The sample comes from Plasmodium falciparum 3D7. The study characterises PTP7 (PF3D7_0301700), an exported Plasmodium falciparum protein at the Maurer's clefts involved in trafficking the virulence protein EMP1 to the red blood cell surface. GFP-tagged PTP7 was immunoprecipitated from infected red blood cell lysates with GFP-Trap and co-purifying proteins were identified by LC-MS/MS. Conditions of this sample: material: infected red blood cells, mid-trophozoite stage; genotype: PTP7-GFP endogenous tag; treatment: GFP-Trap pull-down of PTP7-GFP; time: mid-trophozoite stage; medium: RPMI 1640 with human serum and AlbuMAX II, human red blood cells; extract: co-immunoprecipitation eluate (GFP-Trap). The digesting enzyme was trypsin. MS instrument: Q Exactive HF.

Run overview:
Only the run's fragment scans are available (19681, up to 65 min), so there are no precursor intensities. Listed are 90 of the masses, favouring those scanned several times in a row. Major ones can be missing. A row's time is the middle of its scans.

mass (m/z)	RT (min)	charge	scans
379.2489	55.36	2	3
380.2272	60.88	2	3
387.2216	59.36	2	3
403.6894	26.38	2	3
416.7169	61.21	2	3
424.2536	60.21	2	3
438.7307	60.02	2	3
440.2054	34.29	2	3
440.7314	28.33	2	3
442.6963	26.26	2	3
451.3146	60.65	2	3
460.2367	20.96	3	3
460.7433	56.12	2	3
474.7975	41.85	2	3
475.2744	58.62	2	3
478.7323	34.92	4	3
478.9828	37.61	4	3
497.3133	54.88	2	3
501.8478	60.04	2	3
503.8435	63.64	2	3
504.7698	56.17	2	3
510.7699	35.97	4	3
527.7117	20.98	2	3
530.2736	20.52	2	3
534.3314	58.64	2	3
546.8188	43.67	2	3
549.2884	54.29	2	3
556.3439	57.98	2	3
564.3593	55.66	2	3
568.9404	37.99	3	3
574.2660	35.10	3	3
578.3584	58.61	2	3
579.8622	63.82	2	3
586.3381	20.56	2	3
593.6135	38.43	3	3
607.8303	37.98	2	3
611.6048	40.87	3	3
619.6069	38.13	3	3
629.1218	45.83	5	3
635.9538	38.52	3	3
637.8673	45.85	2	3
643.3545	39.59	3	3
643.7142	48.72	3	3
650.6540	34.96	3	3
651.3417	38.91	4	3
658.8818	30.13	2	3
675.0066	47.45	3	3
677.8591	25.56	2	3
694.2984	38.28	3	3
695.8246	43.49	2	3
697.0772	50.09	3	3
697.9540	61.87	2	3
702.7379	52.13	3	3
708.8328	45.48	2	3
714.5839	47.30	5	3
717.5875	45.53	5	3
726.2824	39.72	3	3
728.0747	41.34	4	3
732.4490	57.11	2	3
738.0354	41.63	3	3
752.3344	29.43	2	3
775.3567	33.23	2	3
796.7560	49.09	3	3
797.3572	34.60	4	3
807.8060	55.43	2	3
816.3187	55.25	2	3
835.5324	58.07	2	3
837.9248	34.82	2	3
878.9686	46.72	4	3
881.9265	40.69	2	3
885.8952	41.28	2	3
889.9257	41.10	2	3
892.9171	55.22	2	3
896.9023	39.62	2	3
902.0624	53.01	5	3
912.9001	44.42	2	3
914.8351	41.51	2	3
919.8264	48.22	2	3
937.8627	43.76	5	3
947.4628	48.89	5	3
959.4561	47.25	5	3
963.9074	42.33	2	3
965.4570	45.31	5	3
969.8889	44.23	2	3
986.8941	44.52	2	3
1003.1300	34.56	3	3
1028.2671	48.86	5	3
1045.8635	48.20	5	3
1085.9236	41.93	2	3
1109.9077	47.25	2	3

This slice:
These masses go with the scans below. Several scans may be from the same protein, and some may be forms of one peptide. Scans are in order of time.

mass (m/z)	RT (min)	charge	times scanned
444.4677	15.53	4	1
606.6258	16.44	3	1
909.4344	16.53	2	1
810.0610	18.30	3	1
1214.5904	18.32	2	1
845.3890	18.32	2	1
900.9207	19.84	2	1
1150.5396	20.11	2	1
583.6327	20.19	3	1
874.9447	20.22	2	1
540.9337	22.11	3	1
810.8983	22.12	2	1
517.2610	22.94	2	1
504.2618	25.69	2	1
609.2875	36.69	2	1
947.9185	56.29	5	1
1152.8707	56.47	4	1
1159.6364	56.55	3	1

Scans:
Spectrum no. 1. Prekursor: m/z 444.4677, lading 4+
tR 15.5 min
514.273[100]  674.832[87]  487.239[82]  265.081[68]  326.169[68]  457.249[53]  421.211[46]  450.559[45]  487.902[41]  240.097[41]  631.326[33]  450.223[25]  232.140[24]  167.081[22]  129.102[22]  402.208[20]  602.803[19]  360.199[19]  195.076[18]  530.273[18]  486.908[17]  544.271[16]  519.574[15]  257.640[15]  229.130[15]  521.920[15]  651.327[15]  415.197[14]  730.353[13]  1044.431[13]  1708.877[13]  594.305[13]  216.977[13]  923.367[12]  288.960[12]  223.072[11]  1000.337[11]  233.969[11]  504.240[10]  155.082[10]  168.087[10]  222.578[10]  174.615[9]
Best candidate: NPSQSGPYRHHGPQGR
Estimated confidence: firm
Other possibilities: nothing close
Protein: Small exported membrane protein 1 (PF3D7_0702400, Q8IC43)
What each peak is: 155.082 internal GP; 195.076 b2-NH3; 229.130 y4 2+; 232.140 y2; 257.640 y5 2+; 326.169 y6 2+; 360.199 y3; 402.208 y10 3+; 421.211 y11 3+; 450.223 y12 3+; 457.249 y4; 514.273 y5; 521.920 y14 3+; 594.305 y10-NH3 2+; 602.803 y10 2+; 631.326 y11 2+; 651.327 y6; 674.832 y12 2+; 730.353 y13-NH3 2+

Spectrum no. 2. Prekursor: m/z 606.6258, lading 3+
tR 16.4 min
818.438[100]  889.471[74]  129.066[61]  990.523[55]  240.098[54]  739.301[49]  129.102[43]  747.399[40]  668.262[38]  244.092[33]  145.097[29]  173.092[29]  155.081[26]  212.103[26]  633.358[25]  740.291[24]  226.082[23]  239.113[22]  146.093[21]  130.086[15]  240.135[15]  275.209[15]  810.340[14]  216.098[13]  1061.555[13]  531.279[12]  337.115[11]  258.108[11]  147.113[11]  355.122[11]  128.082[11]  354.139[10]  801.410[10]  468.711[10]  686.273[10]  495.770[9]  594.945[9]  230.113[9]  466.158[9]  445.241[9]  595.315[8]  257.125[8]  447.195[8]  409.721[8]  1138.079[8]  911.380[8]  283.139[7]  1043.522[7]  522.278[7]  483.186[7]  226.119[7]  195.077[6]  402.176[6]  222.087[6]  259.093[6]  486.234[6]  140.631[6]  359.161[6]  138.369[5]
Best candidate: QQNEEGAATAANTQEKK
Estimated confidence: firm
Other possibilities: nothing close
Protein: Small exported membrane protein 1 (PF3D7_0702400, Q8IC43)
What each peak is: 129.066 internal GA; 129.102 y1-H2O; 130.086 y1-NH3; 145.097 internal AT-CO; 147.113 y1; 155.081 internal AT-H2O; 173.092 internal AT; 212.103 internal TQ-H2O; 216.098 internal NT; 226.082 internal NE-H2O; 230.113 internal TQ; 239.113 b2-H2O; 240.098 b2-NH3; 244.092 internal NE; 257.125 b2; 258.108 internal QE; 259.093 internal EE; 275.209 y2; 354.139 b3-NH3; 409.721 y7 2+; 445.241 y8 2+; 483.186 b4-NH3; 495.770 y9 2+; 522.278 y10-H2O 2+; 531.279 y10 2+; 595.315 y12 2+; 633.358 y5; 668.262 b6-H2O; 686.273 b6; 739.301 b7-H2O; 740.291 b7-NH3; 747.399 y6; 801.410 y7-NH3; 810.340 b8-H2O; 818.438 y7; 889.471 y8; 911.380 b9-H2O; 990.523 y9; 1061.555 y10

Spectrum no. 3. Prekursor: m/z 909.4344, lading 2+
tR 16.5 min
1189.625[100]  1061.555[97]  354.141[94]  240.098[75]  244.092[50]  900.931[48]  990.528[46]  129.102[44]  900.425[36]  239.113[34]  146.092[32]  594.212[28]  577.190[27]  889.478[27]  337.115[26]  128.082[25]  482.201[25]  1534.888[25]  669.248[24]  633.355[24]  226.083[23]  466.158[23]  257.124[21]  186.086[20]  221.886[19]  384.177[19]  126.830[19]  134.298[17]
Same neutral mass as scan 2, in a different charge state and at about the same time. Shared peaks include scan 2's b2, y5, y8, y9 and y10.
Best candidate: QQNEEGAATAANTQEKK
Estimated confidence: good
Other possibilities: nothing close
Protein: Small exported membrane protein 1 (PF3D7_0702400, Q8IC43)
What each peak is: 129.102 y1-H2O; 186.086 internal AN; 226.083 internal NE-H2O; 239.113 b2-H2O; 240.098 b2-NH3; 244.092 internal NE; 257.124 b2; 354.141 b3-NH3; 482.201 b4-H2O; 633.355 y5; 669.248 b6-NH3; 889.478 y8; 900.425 precursor-H2O 2+; 900.931 precursor-NH3 2+; 990.528 y9; 1061.555 y10; 1189.625 y12

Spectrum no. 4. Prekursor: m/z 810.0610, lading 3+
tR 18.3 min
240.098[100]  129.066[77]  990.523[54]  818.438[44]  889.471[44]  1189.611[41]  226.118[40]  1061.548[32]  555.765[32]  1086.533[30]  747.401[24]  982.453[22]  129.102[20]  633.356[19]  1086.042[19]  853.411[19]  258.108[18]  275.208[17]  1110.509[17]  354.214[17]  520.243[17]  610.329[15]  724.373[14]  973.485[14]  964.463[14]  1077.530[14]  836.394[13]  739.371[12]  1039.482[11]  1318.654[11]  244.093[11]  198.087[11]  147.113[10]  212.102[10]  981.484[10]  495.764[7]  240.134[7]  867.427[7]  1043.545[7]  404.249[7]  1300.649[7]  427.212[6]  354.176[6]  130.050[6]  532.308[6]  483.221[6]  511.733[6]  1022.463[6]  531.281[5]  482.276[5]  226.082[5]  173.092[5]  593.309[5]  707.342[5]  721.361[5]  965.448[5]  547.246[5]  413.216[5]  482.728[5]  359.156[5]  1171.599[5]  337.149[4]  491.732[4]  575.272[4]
Relative to scan 2, the neutral mass is about 610.31 Da heavier. The peaks in common include scan 2's y5, y6, y7, y8, y9, y9 2+, y10 and y10 2+. Moved by the same mass: that scan's b2 to 867.427 (b7 here).
Best candidate: [Acetyl]-SQPQKQQNEEGAATAANTQEKK
Estimated confidence: firm
Other possibilities: nothing close
Protein: Small exported membrane protein 1 (PF3D7_0702400, Q8IC43)
What each peak is: 129.066 internal GA; 129.102 y1-H2O; 130.050 b1; 147.113 y1; 173.092 internal AT; 226.082 internal NE-H2O; 226.118 internal QP; 240.098 b2-H2O; 244.093 internal NE; 258.108 b2; 275.208 y2; 337.149 b3-H2O; 354.176 internal QPQ; 354.214 internal PQK; 359.156 internal TQE; 404.249 y3; 482.728 b8-NH3 2+; 483.221 b4; 495.764 y9 2+; 531.281 y10 2+; 532.308 y4; 547.246 b9-NH3 2+; 555.765 b9 2+; 593.309 b5-H2O; 610.329 internal PQKQQ; 633.356 y5; 721.361 b6-H2O; 724.373 internal PQKQQN; 739.371 b6; 747.401 y6; 818.438 y7; 836.394 y16-H2O 2+; 867.427 b7; 889.471 y8; 964.463 b8-NH3; 973.485 y18 2+; 981.484 b8; 990.523 y9; 1043.545 y10-H2O; 1061.548 y10; 1077.530 y20-NH3 2+; 1086.042 y20 2+; 1110.509 b9; 1171.599 y12-H2O; 1189.611 y12; 1300.649 y13-H2O; 1318.654 y13

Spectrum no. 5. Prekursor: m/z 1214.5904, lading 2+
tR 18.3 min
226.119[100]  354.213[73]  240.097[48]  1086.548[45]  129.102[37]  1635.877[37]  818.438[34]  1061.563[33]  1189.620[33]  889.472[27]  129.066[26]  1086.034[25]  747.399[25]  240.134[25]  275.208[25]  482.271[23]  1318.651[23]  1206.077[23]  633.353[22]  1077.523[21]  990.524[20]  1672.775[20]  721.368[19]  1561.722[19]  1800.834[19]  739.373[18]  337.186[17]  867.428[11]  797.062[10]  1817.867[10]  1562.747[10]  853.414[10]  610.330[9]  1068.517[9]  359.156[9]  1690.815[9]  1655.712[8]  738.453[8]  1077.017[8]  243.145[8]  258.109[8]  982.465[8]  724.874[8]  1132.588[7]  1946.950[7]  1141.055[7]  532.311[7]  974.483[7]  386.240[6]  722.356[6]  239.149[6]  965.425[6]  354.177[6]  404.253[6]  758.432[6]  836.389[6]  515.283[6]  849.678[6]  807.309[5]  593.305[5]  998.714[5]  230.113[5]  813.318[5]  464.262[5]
The same neutral mass as scan 4, at another charge and at about the same time. The peaks in common include that scan's y6, y7, y8, y9, y10, y12, y13 and y20 2+.
Best candidate: [Acetyl]-SQPQKQQNEEGAATAANTQEKK
Estimated confidence: firm
Other possibilities: nothing close
Protein: Small exported membrane protein 1 (PF3D7_0702400, Q8IC43)
What each peak is: 129.066 internal GA; 129.102 y1-H2O; 226.119 internal QP; 230.113 a2; 240.097 b2-H2O; 258.109 b2; 275.208 y2; 354.177 internal QPQ; 354.213 internal PQK; 359.156 internal TQE; 386.240 y3-H2O; 404.253 y3; 482.271 internal QPQK; 515.283 y4-NH3; 532.311 y4; 593.305 b5-H2O; 610.330 internal PQKQQ; 633.353 y5; 721.368 b6-H2O; 722.356 b6-NH3; 739.373 b6; 747.399 y6; 818.438 y7; 836.389 y16-H2O 2+; 867.428 b7; 889.472 y8; 990.524 y9; 1061.563 y10; 1077.017 y20-H2O 2+; 1077.523 y20-NH3 2+; 1086.034 y20 2+; 1132.588 y11; 1141.055 y21-H2O 2+; 1189.620 y12; 1206.077 precursor-NH3 2+; 1318.651 y13; 1561.722 y15; 1672.775 y16-NH3; 1800.834 y17-NH3; 1817.867 y17

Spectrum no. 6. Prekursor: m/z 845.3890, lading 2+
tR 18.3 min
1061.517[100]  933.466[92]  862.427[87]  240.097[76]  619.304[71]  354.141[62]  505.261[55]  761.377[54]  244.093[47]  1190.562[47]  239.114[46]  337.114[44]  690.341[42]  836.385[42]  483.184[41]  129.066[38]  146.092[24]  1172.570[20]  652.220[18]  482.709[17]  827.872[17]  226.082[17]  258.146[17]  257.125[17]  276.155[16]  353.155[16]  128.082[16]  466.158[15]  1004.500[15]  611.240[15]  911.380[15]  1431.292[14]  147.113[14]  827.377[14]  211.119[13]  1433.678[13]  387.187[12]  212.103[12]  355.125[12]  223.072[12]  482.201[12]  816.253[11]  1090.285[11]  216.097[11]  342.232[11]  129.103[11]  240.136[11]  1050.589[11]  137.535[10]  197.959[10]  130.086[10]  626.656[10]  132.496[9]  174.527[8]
Relative to scan 3, this peptide measures about 128.09 Da lighter. The peaks in common include that scan's b2. Moved by the same mass: scan 3's y5 to 505.261 (y4 here), y8 to 761.377 (y7 here), y9 to 862.427 (y8 here), y10 to 933.466 (y9 here), y12 to 1061.517 (y11 here).
Best candidate: QQNEEGAATAANTQEK
Estimated confidence: firm
Other possibilities: nothing close
Protein: Small exported membrane protein 1 (PF3D7_0702400, Q8IC43)
What each peak is: 129.066 internal GA; 129.103 y1-H2O; 130.086 y1-NH3; 147.113 y1; 216.097 internal NT; 226.082 internal NE-H2O; 239.114 b2-H2O; 240.097 b2-NH3; 244.093 internal NE; 257.125 b2; 258.146 y2-H2O; 276.155 y2; 353.155 b3-H2O; 354.141 b3-NH3; 387.187 y3-NH3; 482.201 b4-H2O; 483.184 b4-NH3; 505.261 y4; 611.240 b5-H2O; 619.304 y5; 690.341 y6; 761.377 y7; 836.385 precursor-H2O 2+; 862.427 y8; 911.380 b9-H2O; 933.466 y9; 1004.500 y10; 1061.517 y11; 1190.562 y12

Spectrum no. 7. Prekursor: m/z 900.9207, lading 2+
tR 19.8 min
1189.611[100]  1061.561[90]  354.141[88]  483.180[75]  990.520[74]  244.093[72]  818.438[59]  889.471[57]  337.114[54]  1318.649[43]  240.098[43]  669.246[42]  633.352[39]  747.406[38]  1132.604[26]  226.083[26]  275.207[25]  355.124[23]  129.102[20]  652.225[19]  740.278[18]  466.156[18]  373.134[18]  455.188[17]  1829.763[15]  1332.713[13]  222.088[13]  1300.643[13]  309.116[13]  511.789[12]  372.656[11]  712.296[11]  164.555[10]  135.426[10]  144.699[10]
Compared with scan 3, this peptide measures about 17.03 Da lighter. Shared peaks include scan 3's y5, y8, y9, y10 and y12. Moved by the same mass: that scan's b2 to 240.098.
Best candidate: [Gln->pyro-Glu]-QQNEEGAATAANTQEKK
Estimated confidence: firm
Other possibilities: nothing close
Protein: Small exported membrane protein 1 (PF3D7_0702400, Q8IC43)
What each peak is: 129.102 y1-H2O; 222.088 b2-H2O; 226.083 internal NE-H2O; 240.098 b2; 244.093 internal NE; 275.207 y2; 337.114 b3-NH3; 354.141 b3; 355.124 internal NEE-H2O; 373.134 internal NEE; 455.188 a4; 466.156 b4-NH3; 483.180 b4; 633.352 y5; 652.225 b6-NH3; 669.246 b6; 740.278 b7; 747.406 y6; 818.438 y7; 889.471 y8; 990.520 y9; 1061.561 y10; 1132.604 y11; 1189.611 y12; 1300.643 y13-H2O; 1318.649 y13

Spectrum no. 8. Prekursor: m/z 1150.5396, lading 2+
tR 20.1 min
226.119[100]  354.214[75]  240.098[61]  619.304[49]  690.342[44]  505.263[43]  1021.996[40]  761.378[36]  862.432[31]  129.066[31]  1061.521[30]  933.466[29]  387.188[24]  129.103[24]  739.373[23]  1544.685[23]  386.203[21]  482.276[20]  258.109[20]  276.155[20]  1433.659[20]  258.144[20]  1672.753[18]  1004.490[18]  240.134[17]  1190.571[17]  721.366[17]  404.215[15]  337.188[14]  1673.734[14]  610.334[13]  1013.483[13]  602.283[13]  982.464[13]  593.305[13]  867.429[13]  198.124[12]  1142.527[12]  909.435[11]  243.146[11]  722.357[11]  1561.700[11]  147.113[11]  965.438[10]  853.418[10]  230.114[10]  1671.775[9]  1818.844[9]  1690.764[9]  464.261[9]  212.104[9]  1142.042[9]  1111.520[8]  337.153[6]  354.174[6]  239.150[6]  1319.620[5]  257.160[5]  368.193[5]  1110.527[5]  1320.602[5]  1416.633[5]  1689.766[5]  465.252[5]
Relative to scan 4, this peptide measures about 128.10 Da lighter. Recurring here: that scan's b2, b6, b7, b9 and y1. Moved by the same mass: scan 4's y3 to 276.155 (y2 here), y4 to 404.215 (y3 here), y5 to 505.263 (y4 here), y6 to 619.304 (y5 here), y7 to 690.342 (y6 here).
Best candidate: [Acetyl]-SQPQKQQNEEGAATAANTQEK
Estimated confidence: firm
Other possibilities: nothing close
Protein: Small exported membrane protein 1 (PF3D7_0702400, Q8IC43)
What each peak is: 129.066 internal GA; 129.103 y1-H2O; 147.113 y1; 198.124 internal QP-CO; 226.119 internal QP; 230.114 a2; 240.098 b2-H2O; 257.160 internal QK; 258.109 b2; 258.144 y2-H2O; 276.155 y2; 337.153 b3-H2O; 354.214 internal PQK; 386.203 y3-H2O; 387.188 y3-NH3; 404.215 y3; 482.276 internal QPQK; 505.263 y4; 593.305 b5-H2O; 602.283 y5-NH3; 610.334 internal PQKQQ; 619.304 y5; 690.342 y6; 721.366 b6-H2O; 722.357 b6-NH3; 739.373 b6; 761.378 y7; 862.432 y8; 867.429 b7; 909.435 y17 2+; 933.466 y9; 1004.490 y10; 1013.483 y19-NH3 2+; 1021.996 y19 2+; 1061.521 y11; 1110.527 b9; 1142.042 precursor-NH3 2+; 1190.571 y12; 1319.620 y13; 1416.633 y14-NH3; 1433.659 y14; 1544.685 y15-NH3; 1561.700 y15; 1671.775 y16-H2O; 1672.753 y16-NH3; 1689.766 y16; 1690.764 y16 iso1

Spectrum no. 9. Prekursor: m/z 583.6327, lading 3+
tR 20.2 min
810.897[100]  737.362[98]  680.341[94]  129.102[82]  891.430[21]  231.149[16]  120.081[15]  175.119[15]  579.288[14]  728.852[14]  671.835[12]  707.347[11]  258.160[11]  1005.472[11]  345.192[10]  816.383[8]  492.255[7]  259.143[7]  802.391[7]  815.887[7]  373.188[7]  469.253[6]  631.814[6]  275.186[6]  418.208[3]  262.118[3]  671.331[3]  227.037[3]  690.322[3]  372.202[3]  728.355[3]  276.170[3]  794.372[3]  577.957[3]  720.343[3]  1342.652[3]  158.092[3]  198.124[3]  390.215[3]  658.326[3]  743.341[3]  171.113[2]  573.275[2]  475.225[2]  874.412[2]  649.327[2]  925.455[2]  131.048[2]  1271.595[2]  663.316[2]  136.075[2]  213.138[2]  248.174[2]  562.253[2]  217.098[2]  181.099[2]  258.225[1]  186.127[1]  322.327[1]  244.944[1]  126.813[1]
Best candidate: KFNPTRNPSQSGPYR
Estimated confidence: firm
Other possibilities: nothing close
Protein: Small exported membrane protein 1 (PF3D7_0702400, Q8IC43)
What each peak is: 120.081 imm F; 136.075 imm Y; 158.092 y1-NH3; 175.119 y1; 248.174 a2; 258.160 b2-H2O; 259.143 b2-NH3; 262.118 internal FN; 276.170 b2; 372.202 b3-H2O; 373.188 b3-NH3; 390.215 b3; 418.208 y3-NH3; 469.253 b4-H2O; 475.225 y4-NH3; 492.255 y4; 577.957 precursor-NH3 3+; 579.288 y5; 631.814 y11 2+; 671.331 y12-H2O 2+; 680.341 y12 2+; 690.322 y6-NH3; 707.347 y6; 728.355 y13-H2O 2+; 728.852 y13-NH3 2+; 737.362 y13 2+; 794.372 y7; 810.897 y14 2+; 874.412 y8-NH3; 891.430 y8; 1005.472 y9; 1342.652 y12-NH3

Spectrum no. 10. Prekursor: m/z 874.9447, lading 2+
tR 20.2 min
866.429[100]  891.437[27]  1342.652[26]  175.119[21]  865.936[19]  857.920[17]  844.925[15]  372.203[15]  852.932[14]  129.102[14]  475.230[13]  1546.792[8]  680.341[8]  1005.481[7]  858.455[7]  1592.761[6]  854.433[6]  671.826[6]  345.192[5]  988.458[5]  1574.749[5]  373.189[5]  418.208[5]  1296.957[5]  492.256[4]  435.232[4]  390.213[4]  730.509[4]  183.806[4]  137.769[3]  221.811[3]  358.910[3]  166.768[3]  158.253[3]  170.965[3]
The same neutral mass as scan 9, in a different charge state and at about the same time. Recurring here: scan 9's b3, y1, y4, y8, y9 and y12 2+.
Best candidate: KFNPTRNPSQSGPYR
Estimated confidence: good
Other possibilities: nothing close
Protein: Small exported membrane protein 1 (PF3D7_0702400, Q8IC43)
What each peak is: 175.119 y1; 372.203 b3-H2O; 373.189 b3-NH3; 390.213 b3; 418.208 y3-NH3; 435.232 y3; 475.230 y4-NH3; 492.256 y4; 671.826 y12-NH3 2+; 680.341 y12 2+; 858.455 b7; 865.936 precursor-H2O 2+; 866.429 precursor-NH3 2+; 891.437 y8; 988.458 y9-NH3; 1005.481 y9; 1342.652 y12-NH3; 1574.749 b14

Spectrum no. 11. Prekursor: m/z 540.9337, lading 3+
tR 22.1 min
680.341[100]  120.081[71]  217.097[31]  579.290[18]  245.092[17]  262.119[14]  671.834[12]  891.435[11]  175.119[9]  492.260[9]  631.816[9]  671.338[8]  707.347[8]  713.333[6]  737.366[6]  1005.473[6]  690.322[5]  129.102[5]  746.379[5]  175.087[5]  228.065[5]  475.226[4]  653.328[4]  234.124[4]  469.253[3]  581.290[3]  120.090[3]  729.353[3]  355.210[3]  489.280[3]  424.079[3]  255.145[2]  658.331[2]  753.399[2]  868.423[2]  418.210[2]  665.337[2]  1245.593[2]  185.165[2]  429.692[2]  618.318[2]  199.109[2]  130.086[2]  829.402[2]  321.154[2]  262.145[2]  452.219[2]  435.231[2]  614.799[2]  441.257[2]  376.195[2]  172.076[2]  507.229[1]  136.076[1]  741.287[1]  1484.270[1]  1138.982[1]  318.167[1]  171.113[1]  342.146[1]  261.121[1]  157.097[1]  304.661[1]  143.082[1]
Compared with scan 10, the neutral mass is about 128.10 Da lighter. The peaks in common include that scan's y1, y3, y4, y8, y9 and y12 2+. Shifted by that mass: that scan's b3 to 262.119 (b2 here).
Best candidate: FNPTRNPSQSGPYR
Estimated confidence: firm
Other possibilities: nothing close
Protein: Small exported membrane protein 1 (PF3D7_0702400, Q8IC43)
What each peak is: 120.081 imm F; 136.076 imm Y; 171.113 internal PT-CO; 175.119 y1; 199.109 internal PT; 234.124 a2; 245.092 b2-NH3; 261.121 internal PY; 262.119 b2; 321.154 y2-NH3; 342.146 b3-NH3; 355.210 internal PTR; 418.210 y3-NH3; 435.231 y3; 469.253 internal NPTR; 475.226 y4-NH3; 492.260 y4; 579.290 y5; 581.290 y10 2+; 631.816 y11 2+; 671.338 y12-H2O 2+; 671.834 y12-NH3 2+; 680.341 y12 2+; 690.322 y6-NH3; 707.347 y6; 713.333 b6-NH3; 737.366 y13 2+; 891.435 y8; 1005.473 y9; 1245.593 y11-NH3

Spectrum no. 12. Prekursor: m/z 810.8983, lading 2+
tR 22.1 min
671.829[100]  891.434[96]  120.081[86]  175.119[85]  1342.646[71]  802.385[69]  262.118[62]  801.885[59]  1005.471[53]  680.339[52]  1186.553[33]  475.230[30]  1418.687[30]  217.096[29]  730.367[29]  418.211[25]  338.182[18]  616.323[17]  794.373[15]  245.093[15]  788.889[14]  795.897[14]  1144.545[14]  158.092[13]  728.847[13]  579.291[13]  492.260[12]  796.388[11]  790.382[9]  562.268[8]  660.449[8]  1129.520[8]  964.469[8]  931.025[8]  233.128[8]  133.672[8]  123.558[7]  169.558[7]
Same neutral mass as scan 11, in a different charge state and at about the same time. The peaks in common include that scan's b2, y1, y4, y5, y8, y9 and y12 2+.
Best candidate: FNPTRNPSQSGPYR
Estimated confidence: firm
Other possibilities: nothing close
Protein: Small exported membrane protein 1 (PF3D7_0702400, Q8IC43)
What each peak is: 120.081 imm F; 158.092 y1-NH3; 175.119 y1; 245.093 b2-NH3; 262.118 b2; 338.182 y2; 418.211 y3-NH3; 475.230 y4-NH3; 492.260 y4; 562.268 y5-NH3; 579.291 y5; 616.323 b5; 671.829 y12-NH3 2+; 680.339 y12 2+; 728.847 y13-NH3 2+; 730.367 b6; 794.373 y7; 801.885 precursor-H2O 2+; 802.385 precursor-NH3 2+; 891.434 y8; 1005.471 y9; 1129.520 b10; 1144.545 y10-NH3; 1186.553 b11; 1342.646 y12-NH3

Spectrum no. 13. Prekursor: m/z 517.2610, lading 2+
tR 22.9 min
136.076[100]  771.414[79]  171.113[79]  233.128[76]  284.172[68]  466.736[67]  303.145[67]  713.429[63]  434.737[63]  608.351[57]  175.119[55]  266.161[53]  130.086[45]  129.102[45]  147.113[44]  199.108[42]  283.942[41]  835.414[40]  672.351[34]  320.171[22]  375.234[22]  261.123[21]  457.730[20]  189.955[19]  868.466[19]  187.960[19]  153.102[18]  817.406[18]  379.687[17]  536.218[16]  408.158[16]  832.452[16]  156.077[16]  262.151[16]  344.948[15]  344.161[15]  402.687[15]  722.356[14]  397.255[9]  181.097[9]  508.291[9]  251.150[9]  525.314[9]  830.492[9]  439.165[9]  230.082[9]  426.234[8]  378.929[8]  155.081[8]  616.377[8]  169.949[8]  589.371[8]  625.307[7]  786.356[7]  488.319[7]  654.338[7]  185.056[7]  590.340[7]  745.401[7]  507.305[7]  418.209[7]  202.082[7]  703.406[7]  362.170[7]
Best candidate: TPYM[Oxidation]QLHK
Estimated confidence: firm
Other possibilities: nothing close
Protein: Small exported membrane protein 1 (PF3D7_0702400, Q8IC43)
What each peak is: 129.102 y1-H2O; 130.086 y1-NH3; 136.076 imm Y; 147.113 y1; 171.113 a2; 181.097 b2-H2O; 199.108 b2; 266.161 y2-H2O; 284.172 y2; 344.161 b3-H2O; 362.170 b3; 397.255 y3; 408.158 internal PYM[Oxidation]; 418.209 y6 2+; 434.737 y7-CH4SO 2+; 439.165 internal YM[Oxidation]Q; 466.736 y7 2+; 507.305 y4-H2O; 508.291 y4-NH3; 525.314 y4; 536.218 internal PYM[Oxidation]Q; 608.351 y5-CH4SO; 672.351 y5; 771.414 y6-CH4SO; 786.356 internal PYM[Oxidation]QLH; 835.414 y6; 868.466 y7-CH4SO

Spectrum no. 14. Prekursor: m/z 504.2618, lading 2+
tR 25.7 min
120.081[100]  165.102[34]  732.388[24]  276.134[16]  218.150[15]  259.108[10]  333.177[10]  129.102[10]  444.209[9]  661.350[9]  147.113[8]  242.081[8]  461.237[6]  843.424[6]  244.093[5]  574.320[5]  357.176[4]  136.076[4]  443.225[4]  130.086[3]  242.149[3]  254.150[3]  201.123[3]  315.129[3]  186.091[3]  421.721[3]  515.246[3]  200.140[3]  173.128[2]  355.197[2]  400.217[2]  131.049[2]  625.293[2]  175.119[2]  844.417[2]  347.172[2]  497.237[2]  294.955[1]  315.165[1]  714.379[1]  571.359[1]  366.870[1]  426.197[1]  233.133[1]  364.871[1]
Best candidate: FQASLQN[Deamidated]AK
Estimated confidence: firm
Other possibilities: nothing close
Protein: Small exported membrane protein 1 (PF3D7_0702400, Q8IC43)
What each peak is: 120.081 imm F; 129.102 y1-H2O; 130.086 y1-NH3; 147.113 y1; 200.140 y2-H2O; 201.123 y2-NH3; 218.150 y2; 242.149 internal LQ; 244.093 internal QN[Deamidated]; 259.108 b2-NH3; 276.134 b2; 315.129 internal QN[Deamidated]A; 315.165 y3-H2O; 333.177 y3; 347.172 b3; 357.176 internal LQN[Deamidated]; 400.217 internal QASL; 421.721 y8-H2O 2+; 443.225 y4-H2O; 444.209 y4-NH3; 461.237 y4; 574.320 y5; 661.350 y6; 714.379 y7-H2O; 732.388 y7; 843.424 y8-NH3

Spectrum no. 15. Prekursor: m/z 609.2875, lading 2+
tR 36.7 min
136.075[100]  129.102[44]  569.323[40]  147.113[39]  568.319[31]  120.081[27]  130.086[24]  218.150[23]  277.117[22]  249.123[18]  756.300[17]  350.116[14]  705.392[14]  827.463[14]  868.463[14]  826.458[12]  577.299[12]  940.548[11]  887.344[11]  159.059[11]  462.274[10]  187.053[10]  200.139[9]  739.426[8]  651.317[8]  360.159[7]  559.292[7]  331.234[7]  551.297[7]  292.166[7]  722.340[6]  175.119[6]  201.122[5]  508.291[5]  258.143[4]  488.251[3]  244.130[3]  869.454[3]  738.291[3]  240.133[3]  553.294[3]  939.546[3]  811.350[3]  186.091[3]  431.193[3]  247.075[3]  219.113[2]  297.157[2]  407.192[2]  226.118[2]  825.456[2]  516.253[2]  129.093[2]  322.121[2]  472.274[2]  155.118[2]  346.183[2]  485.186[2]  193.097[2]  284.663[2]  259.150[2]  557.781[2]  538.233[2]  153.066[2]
Best candidate: [Delta:H(2)C(2)]-CGYYKDMLAK
Estimated confidence: good
Other possibilities: nothing close
Protein: Small exported membrane protein 1 (PF3D7_0702400, Q8IC43)
What each peak is: 129.102 y1-H2O; 130.086 y1-NH3; 136.075 imm Y; 147.113 y1; 159.059 a2; 187.053 b2; 200.139 y2-H2O; 201.122 y2-NH3; 218.150 y2; 244.130 internal KD; 247.075 internal DM; 292.166 internal YK; 322.121 a3; 331.234 y3; 350.116 b3; 360.159 internal DML; 407.192 internal YKD; 431.193 internal DMLA; 462.274 y4; 488.251 internal KDML; 538.233 internal YKDM; 559.292 y5-H2O; 577.299 y5; 705.392 y6; 738.291 b6-H2O; 756.300 b6; 868.463 y7; 887.344 b7

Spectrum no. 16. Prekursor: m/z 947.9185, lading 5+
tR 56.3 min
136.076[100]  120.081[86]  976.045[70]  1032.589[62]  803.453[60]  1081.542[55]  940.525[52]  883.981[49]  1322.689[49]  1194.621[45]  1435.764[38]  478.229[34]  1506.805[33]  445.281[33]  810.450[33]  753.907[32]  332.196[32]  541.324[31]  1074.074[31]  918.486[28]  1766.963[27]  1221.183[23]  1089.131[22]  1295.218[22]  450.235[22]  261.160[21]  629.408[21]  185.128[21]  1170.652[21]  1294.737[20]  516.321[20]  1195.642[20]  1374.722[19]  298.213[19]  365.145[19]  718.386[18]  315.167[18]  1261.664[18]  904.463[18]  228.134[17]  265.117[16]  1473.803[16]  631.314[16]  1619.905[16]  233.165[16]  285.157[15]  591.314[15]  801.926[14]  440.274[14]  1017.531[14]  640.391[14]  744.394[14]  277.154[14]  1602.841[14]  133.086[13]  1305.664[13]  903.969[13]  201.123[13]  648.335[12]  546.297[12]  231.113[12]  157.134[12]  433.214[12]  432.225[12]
Best candidate: ISNYLGIENKELVEFGLNLFTYIIAIFLALQIYDYVTHRK isolated at M+1
Estimated confidence: firm
Other possibilities: nothing close
Protein: Small exported membrane protein 1 (PF3D7_0702400, Q8IC43)
What each peak is: 120.081 imm F; 136.076 imm Y; 157.134 internal IA-CO; 185.128 internal IA; 201.123 b2; 228.134 internal LN; 233.165 internal LF-CO; 261.160 internal LF; 265.117 internal TY; 277.154 internal YL; 285.157 internal GLN; 298.213 internal IIA; 315.167 b3; 332.196 internal AIF; 365.145 internal SNY; 432.225 internal FGLN; 440.274 y3; 445.281 internal IAIF; 450.235 a4; 478.229 b4; 541.324 y4; 591.314 b5; 640.391 y5; 648.335 b6; 718.386 y11 2+; 744.394 b7-NH3; 753.907 y12 2+; 801.926 b14 2+; 803.453 y6; 810.450 y13 2+; 883.981 y14 2+; 903.969 b16 2+; 904.463 b16 2+ iso1; 918.486 y7; 940.525 y15 2+; 976.045 y16 2+; 1017.531 b18 2+; 1032.589 y17 2+; 1074.074 b19 2+; 1081.542 y8; 1089.131 y18 2+; 1170.652 y19 2+; 1194.621 y9; 1221.183 y20 2+; 1305.664 y10-NH3; 1322.689 y10; 1374.722 b12; 1435.764 y11; 1473.803 b13; 1506.805 y12; 1602.841 b14; 1619.905 y13; 1766.963 y14

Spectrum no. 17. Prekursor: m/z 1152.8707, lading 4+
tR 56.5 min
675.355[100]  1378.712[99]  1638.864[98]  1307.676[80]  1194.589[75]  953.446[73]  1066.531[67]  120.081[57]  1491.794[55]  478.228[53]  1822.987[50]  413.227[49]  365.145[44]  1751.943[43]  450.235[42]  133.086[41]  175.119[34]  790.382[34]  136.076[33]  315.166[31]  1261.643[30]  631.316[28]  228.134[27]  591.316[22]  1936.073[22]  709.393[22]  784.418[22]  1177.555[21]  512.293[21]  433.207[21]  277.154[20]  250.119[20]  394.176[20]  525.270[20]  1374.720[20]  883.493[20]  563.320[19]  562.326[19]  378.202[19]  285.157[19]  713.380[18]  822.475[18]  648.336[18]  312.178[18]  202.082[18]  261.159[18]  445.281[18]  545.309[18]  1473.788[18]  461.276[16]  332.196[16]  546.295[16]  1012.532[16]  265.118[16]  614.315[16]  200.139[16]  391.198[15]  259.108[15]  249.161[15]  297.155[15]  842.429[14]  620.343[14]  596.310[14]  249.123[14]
Best candidate: ISNYLGIENKELVEFGLNLFTYIIAIFLALQIYDYVTHR isolated at M+2
Estimated confidence: fair
Other possibilities: ISNYLGIENKELVEFGLN[Deamidated]LFTYIIAIFLALQIYDYVTHR isolated at M+1 (speculative)
Deamidation and a 13C precursor both add about 1 Da.
Protein: Small exported membrane protein 1 (PF3D7_0702400, Q8IC43)
What each peak is (top candidate): 120.081 imm F; 136.076 imm Y; 175.119 y1; 200.139 internal LN-CO; 202.082 internal SN; 228.134 internal LN; 249.123 internal FT; 249.161 internal YL-CO; 261.159 internal LF; 265.118 internal TY; 277.154 internal YL; 285.157 internal GLN; 297.155 b3-H2O; 312.178 y2; 315.166 b3; 332.196 internal AIF; 365.145 internal SNY; 378.202 internal TYI; 391.198 internal NYL; 413.227 y3; 433.207 internal VEFG; 445.281 internal IAIF; 450.235 a4; 461.276 internal YIIA; 478.228 b4; 512.293 y4; 525.270 internal LFTY; 563.320 a5; 591.316 b5; 620.343 a6; 648.336 b6; 675.355 y5; 790.382 y6; 953.446 y7; 1066.531 y8; 1177.555 y9-NH3; 1194.589 y9; 1261.643 b11; 1307.676 y10; 1374.720 b12; 1378.712 y11; 1473.788 b13; 1491.794 y12; 1638.864 y13; 1751.943 y14; 1822.987 y15; 1936.073 y16

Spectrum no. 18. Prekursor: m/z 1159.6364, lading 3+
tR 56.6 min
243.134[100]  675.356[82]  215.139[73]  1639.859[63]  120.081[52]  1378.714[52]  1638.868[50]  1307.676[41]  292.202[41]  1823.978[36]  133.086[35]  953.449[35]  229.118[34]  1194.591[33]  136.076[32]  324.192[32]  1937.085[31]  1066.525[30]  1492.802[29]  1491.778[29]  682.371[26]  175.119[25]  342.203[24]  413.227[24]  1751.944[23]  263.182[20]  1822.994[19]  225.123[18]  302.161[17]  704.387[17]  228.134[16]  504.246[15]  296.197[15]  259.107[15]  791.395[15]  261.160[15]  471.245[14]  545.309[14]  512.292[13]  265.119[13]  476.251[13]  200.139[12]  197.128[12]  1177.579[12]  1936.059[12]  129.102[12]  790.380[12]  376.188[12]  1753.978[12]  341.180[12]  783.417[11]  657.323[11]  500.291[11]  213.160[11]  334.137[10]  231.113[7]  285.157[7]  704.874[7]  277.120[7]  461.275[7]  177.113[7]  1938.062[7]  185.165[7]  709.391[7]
Best candidate: ELVEFGLNLFTYIIAIFLALQIYDYVTHR isolated at M+2
Estimated confidence: good
Other possibilities: nothing close
Protein: Small exported membrane protein 1 (PF3D7_0702400, Q8IC43)
What each peak is: 120.081 imm F; 136.076 imm Y; 175.119 y1; 185.165 internal LV-CO; 200.139 internal LN-CO; 213.160 internal LV; 215.139 a2; 225.123 b2-H2O; 228.134 internal LN; 229.118 internal VE; 243.134 b2; 259.107 internal EF-H2O; 261.160 internal LF; 265.119 internal TY; 277.120 internal EF; 285.157 internal GLN; 324.192 b3-H2O; 334.137 internal EFG; 342.203 b3; 376.188 internal VEF; 413.227 y3; 461.275 internal YIIA; 471.245 b4; 476.251 internal NLFT; 512.292 y4; 657.323 b6-H2O; 675.356 y5; 790.380 y6; 953.449 y7; 1066.525 y8; 1177.579 y9-NH3; 1194.591 y9; 1307.676 y10; 1378.714 y11; 1491.778 y12; 1638.868 y13; 1639.859 y13 iso1; 1751.944 y14; 1822.994 y15; 1936.059 y16

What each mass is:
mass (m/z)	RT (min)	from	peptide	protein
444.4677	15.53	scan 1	NPSQSGPYRHHGPQGR	Small exported membrane protein 1 (Q8IC43)
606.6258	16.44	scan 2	QQNEEGAATAANTQEKK	Small exported membrane protein 1 (Q8IC43)
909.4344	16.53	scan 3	QQNEEGAATAANTQEKK	Small exported membrane protein 1 (Q8IC43)
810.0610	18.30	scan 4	[Acetyl]-SQPQKQQNEEGAATAANTQEKK	Small exported membrane protein 1 (Q8IC43)
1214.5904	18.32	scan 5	[Acetyl]-SQPQKQQNEEGAATAANTQEKK	Small exported membrane protein 1 (Q8IC43)
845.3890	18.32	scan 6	QQNEEGAATAANTQEK	Small exported membrane protein 1 (Q8IC43)
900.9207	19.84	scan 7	[Gln->pyro-Glu]-QQNEEGAATAANTQEKK	Small exported membrane protein 1 (Q8IC43)
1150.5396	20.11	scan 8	[Acetyl]-SQPQKQQNEEGAATAANTQEK	Small exported membrane protein 1 (Q8IC43)
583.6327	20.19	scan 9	KFNPTRNPSQSGPYR	Small exported membrane protein 1 (Q8IC43)
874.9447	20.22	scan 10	KFNPTRNPSQSGPYR	Small exported membrane protein 1 (Q8IC43)
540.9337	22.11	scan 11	FNPTRNPSQSGPYR	Small exported membrane protein 1 (Q8IC43)
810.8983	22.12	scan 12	FNPTRNPSQSGPYR	Small exported membrane protein 1 (Q8IC43)
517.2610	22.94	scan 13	TPYM[Oxidation]QLHK	Small exported membrane protein 1 (Q8IC43)
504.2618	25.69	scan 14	FQASLQN[Deamidated]AK	Small exported membrane protein 1 (Q8IC43)
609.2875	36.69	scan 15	[Delta:H(2)C(2)]-CGYYKDMLAK	Small exported membrane protein 1 (Q8IC43)
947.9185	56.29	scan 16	ISNYLGIENKELVEFGLNLFTYIIAIFLALQIYDYVTHRK isolated at M+1	Small exported membrane protein 1 (Q8IC43)
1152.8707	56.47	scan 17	ISNYLGIENKELVEFGLNLFTYIIAIFLALQIYDYVTHR isolated at M+2 (uncertain)	Small exported membrane protein 1 (Q8IC43)
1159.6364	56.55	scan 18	ELVEFGLNLFTYIIAIFLALQIYDYVTHR isolated at M+2	Small exported membrane protein 1 (Q8IC43)

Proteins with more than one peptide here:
- Scans 1, 2, 3, 4, 5, 6, 7, 8, 9, 10, 11, 12, 13, 14, 15, 16, 17 and 18: 13 peptides of Small exported membrane protein 1 (PF3D7_0702400, Q8IC43). These scans cover residues 2-52, 62-111 and 115-123 of its 123 residues.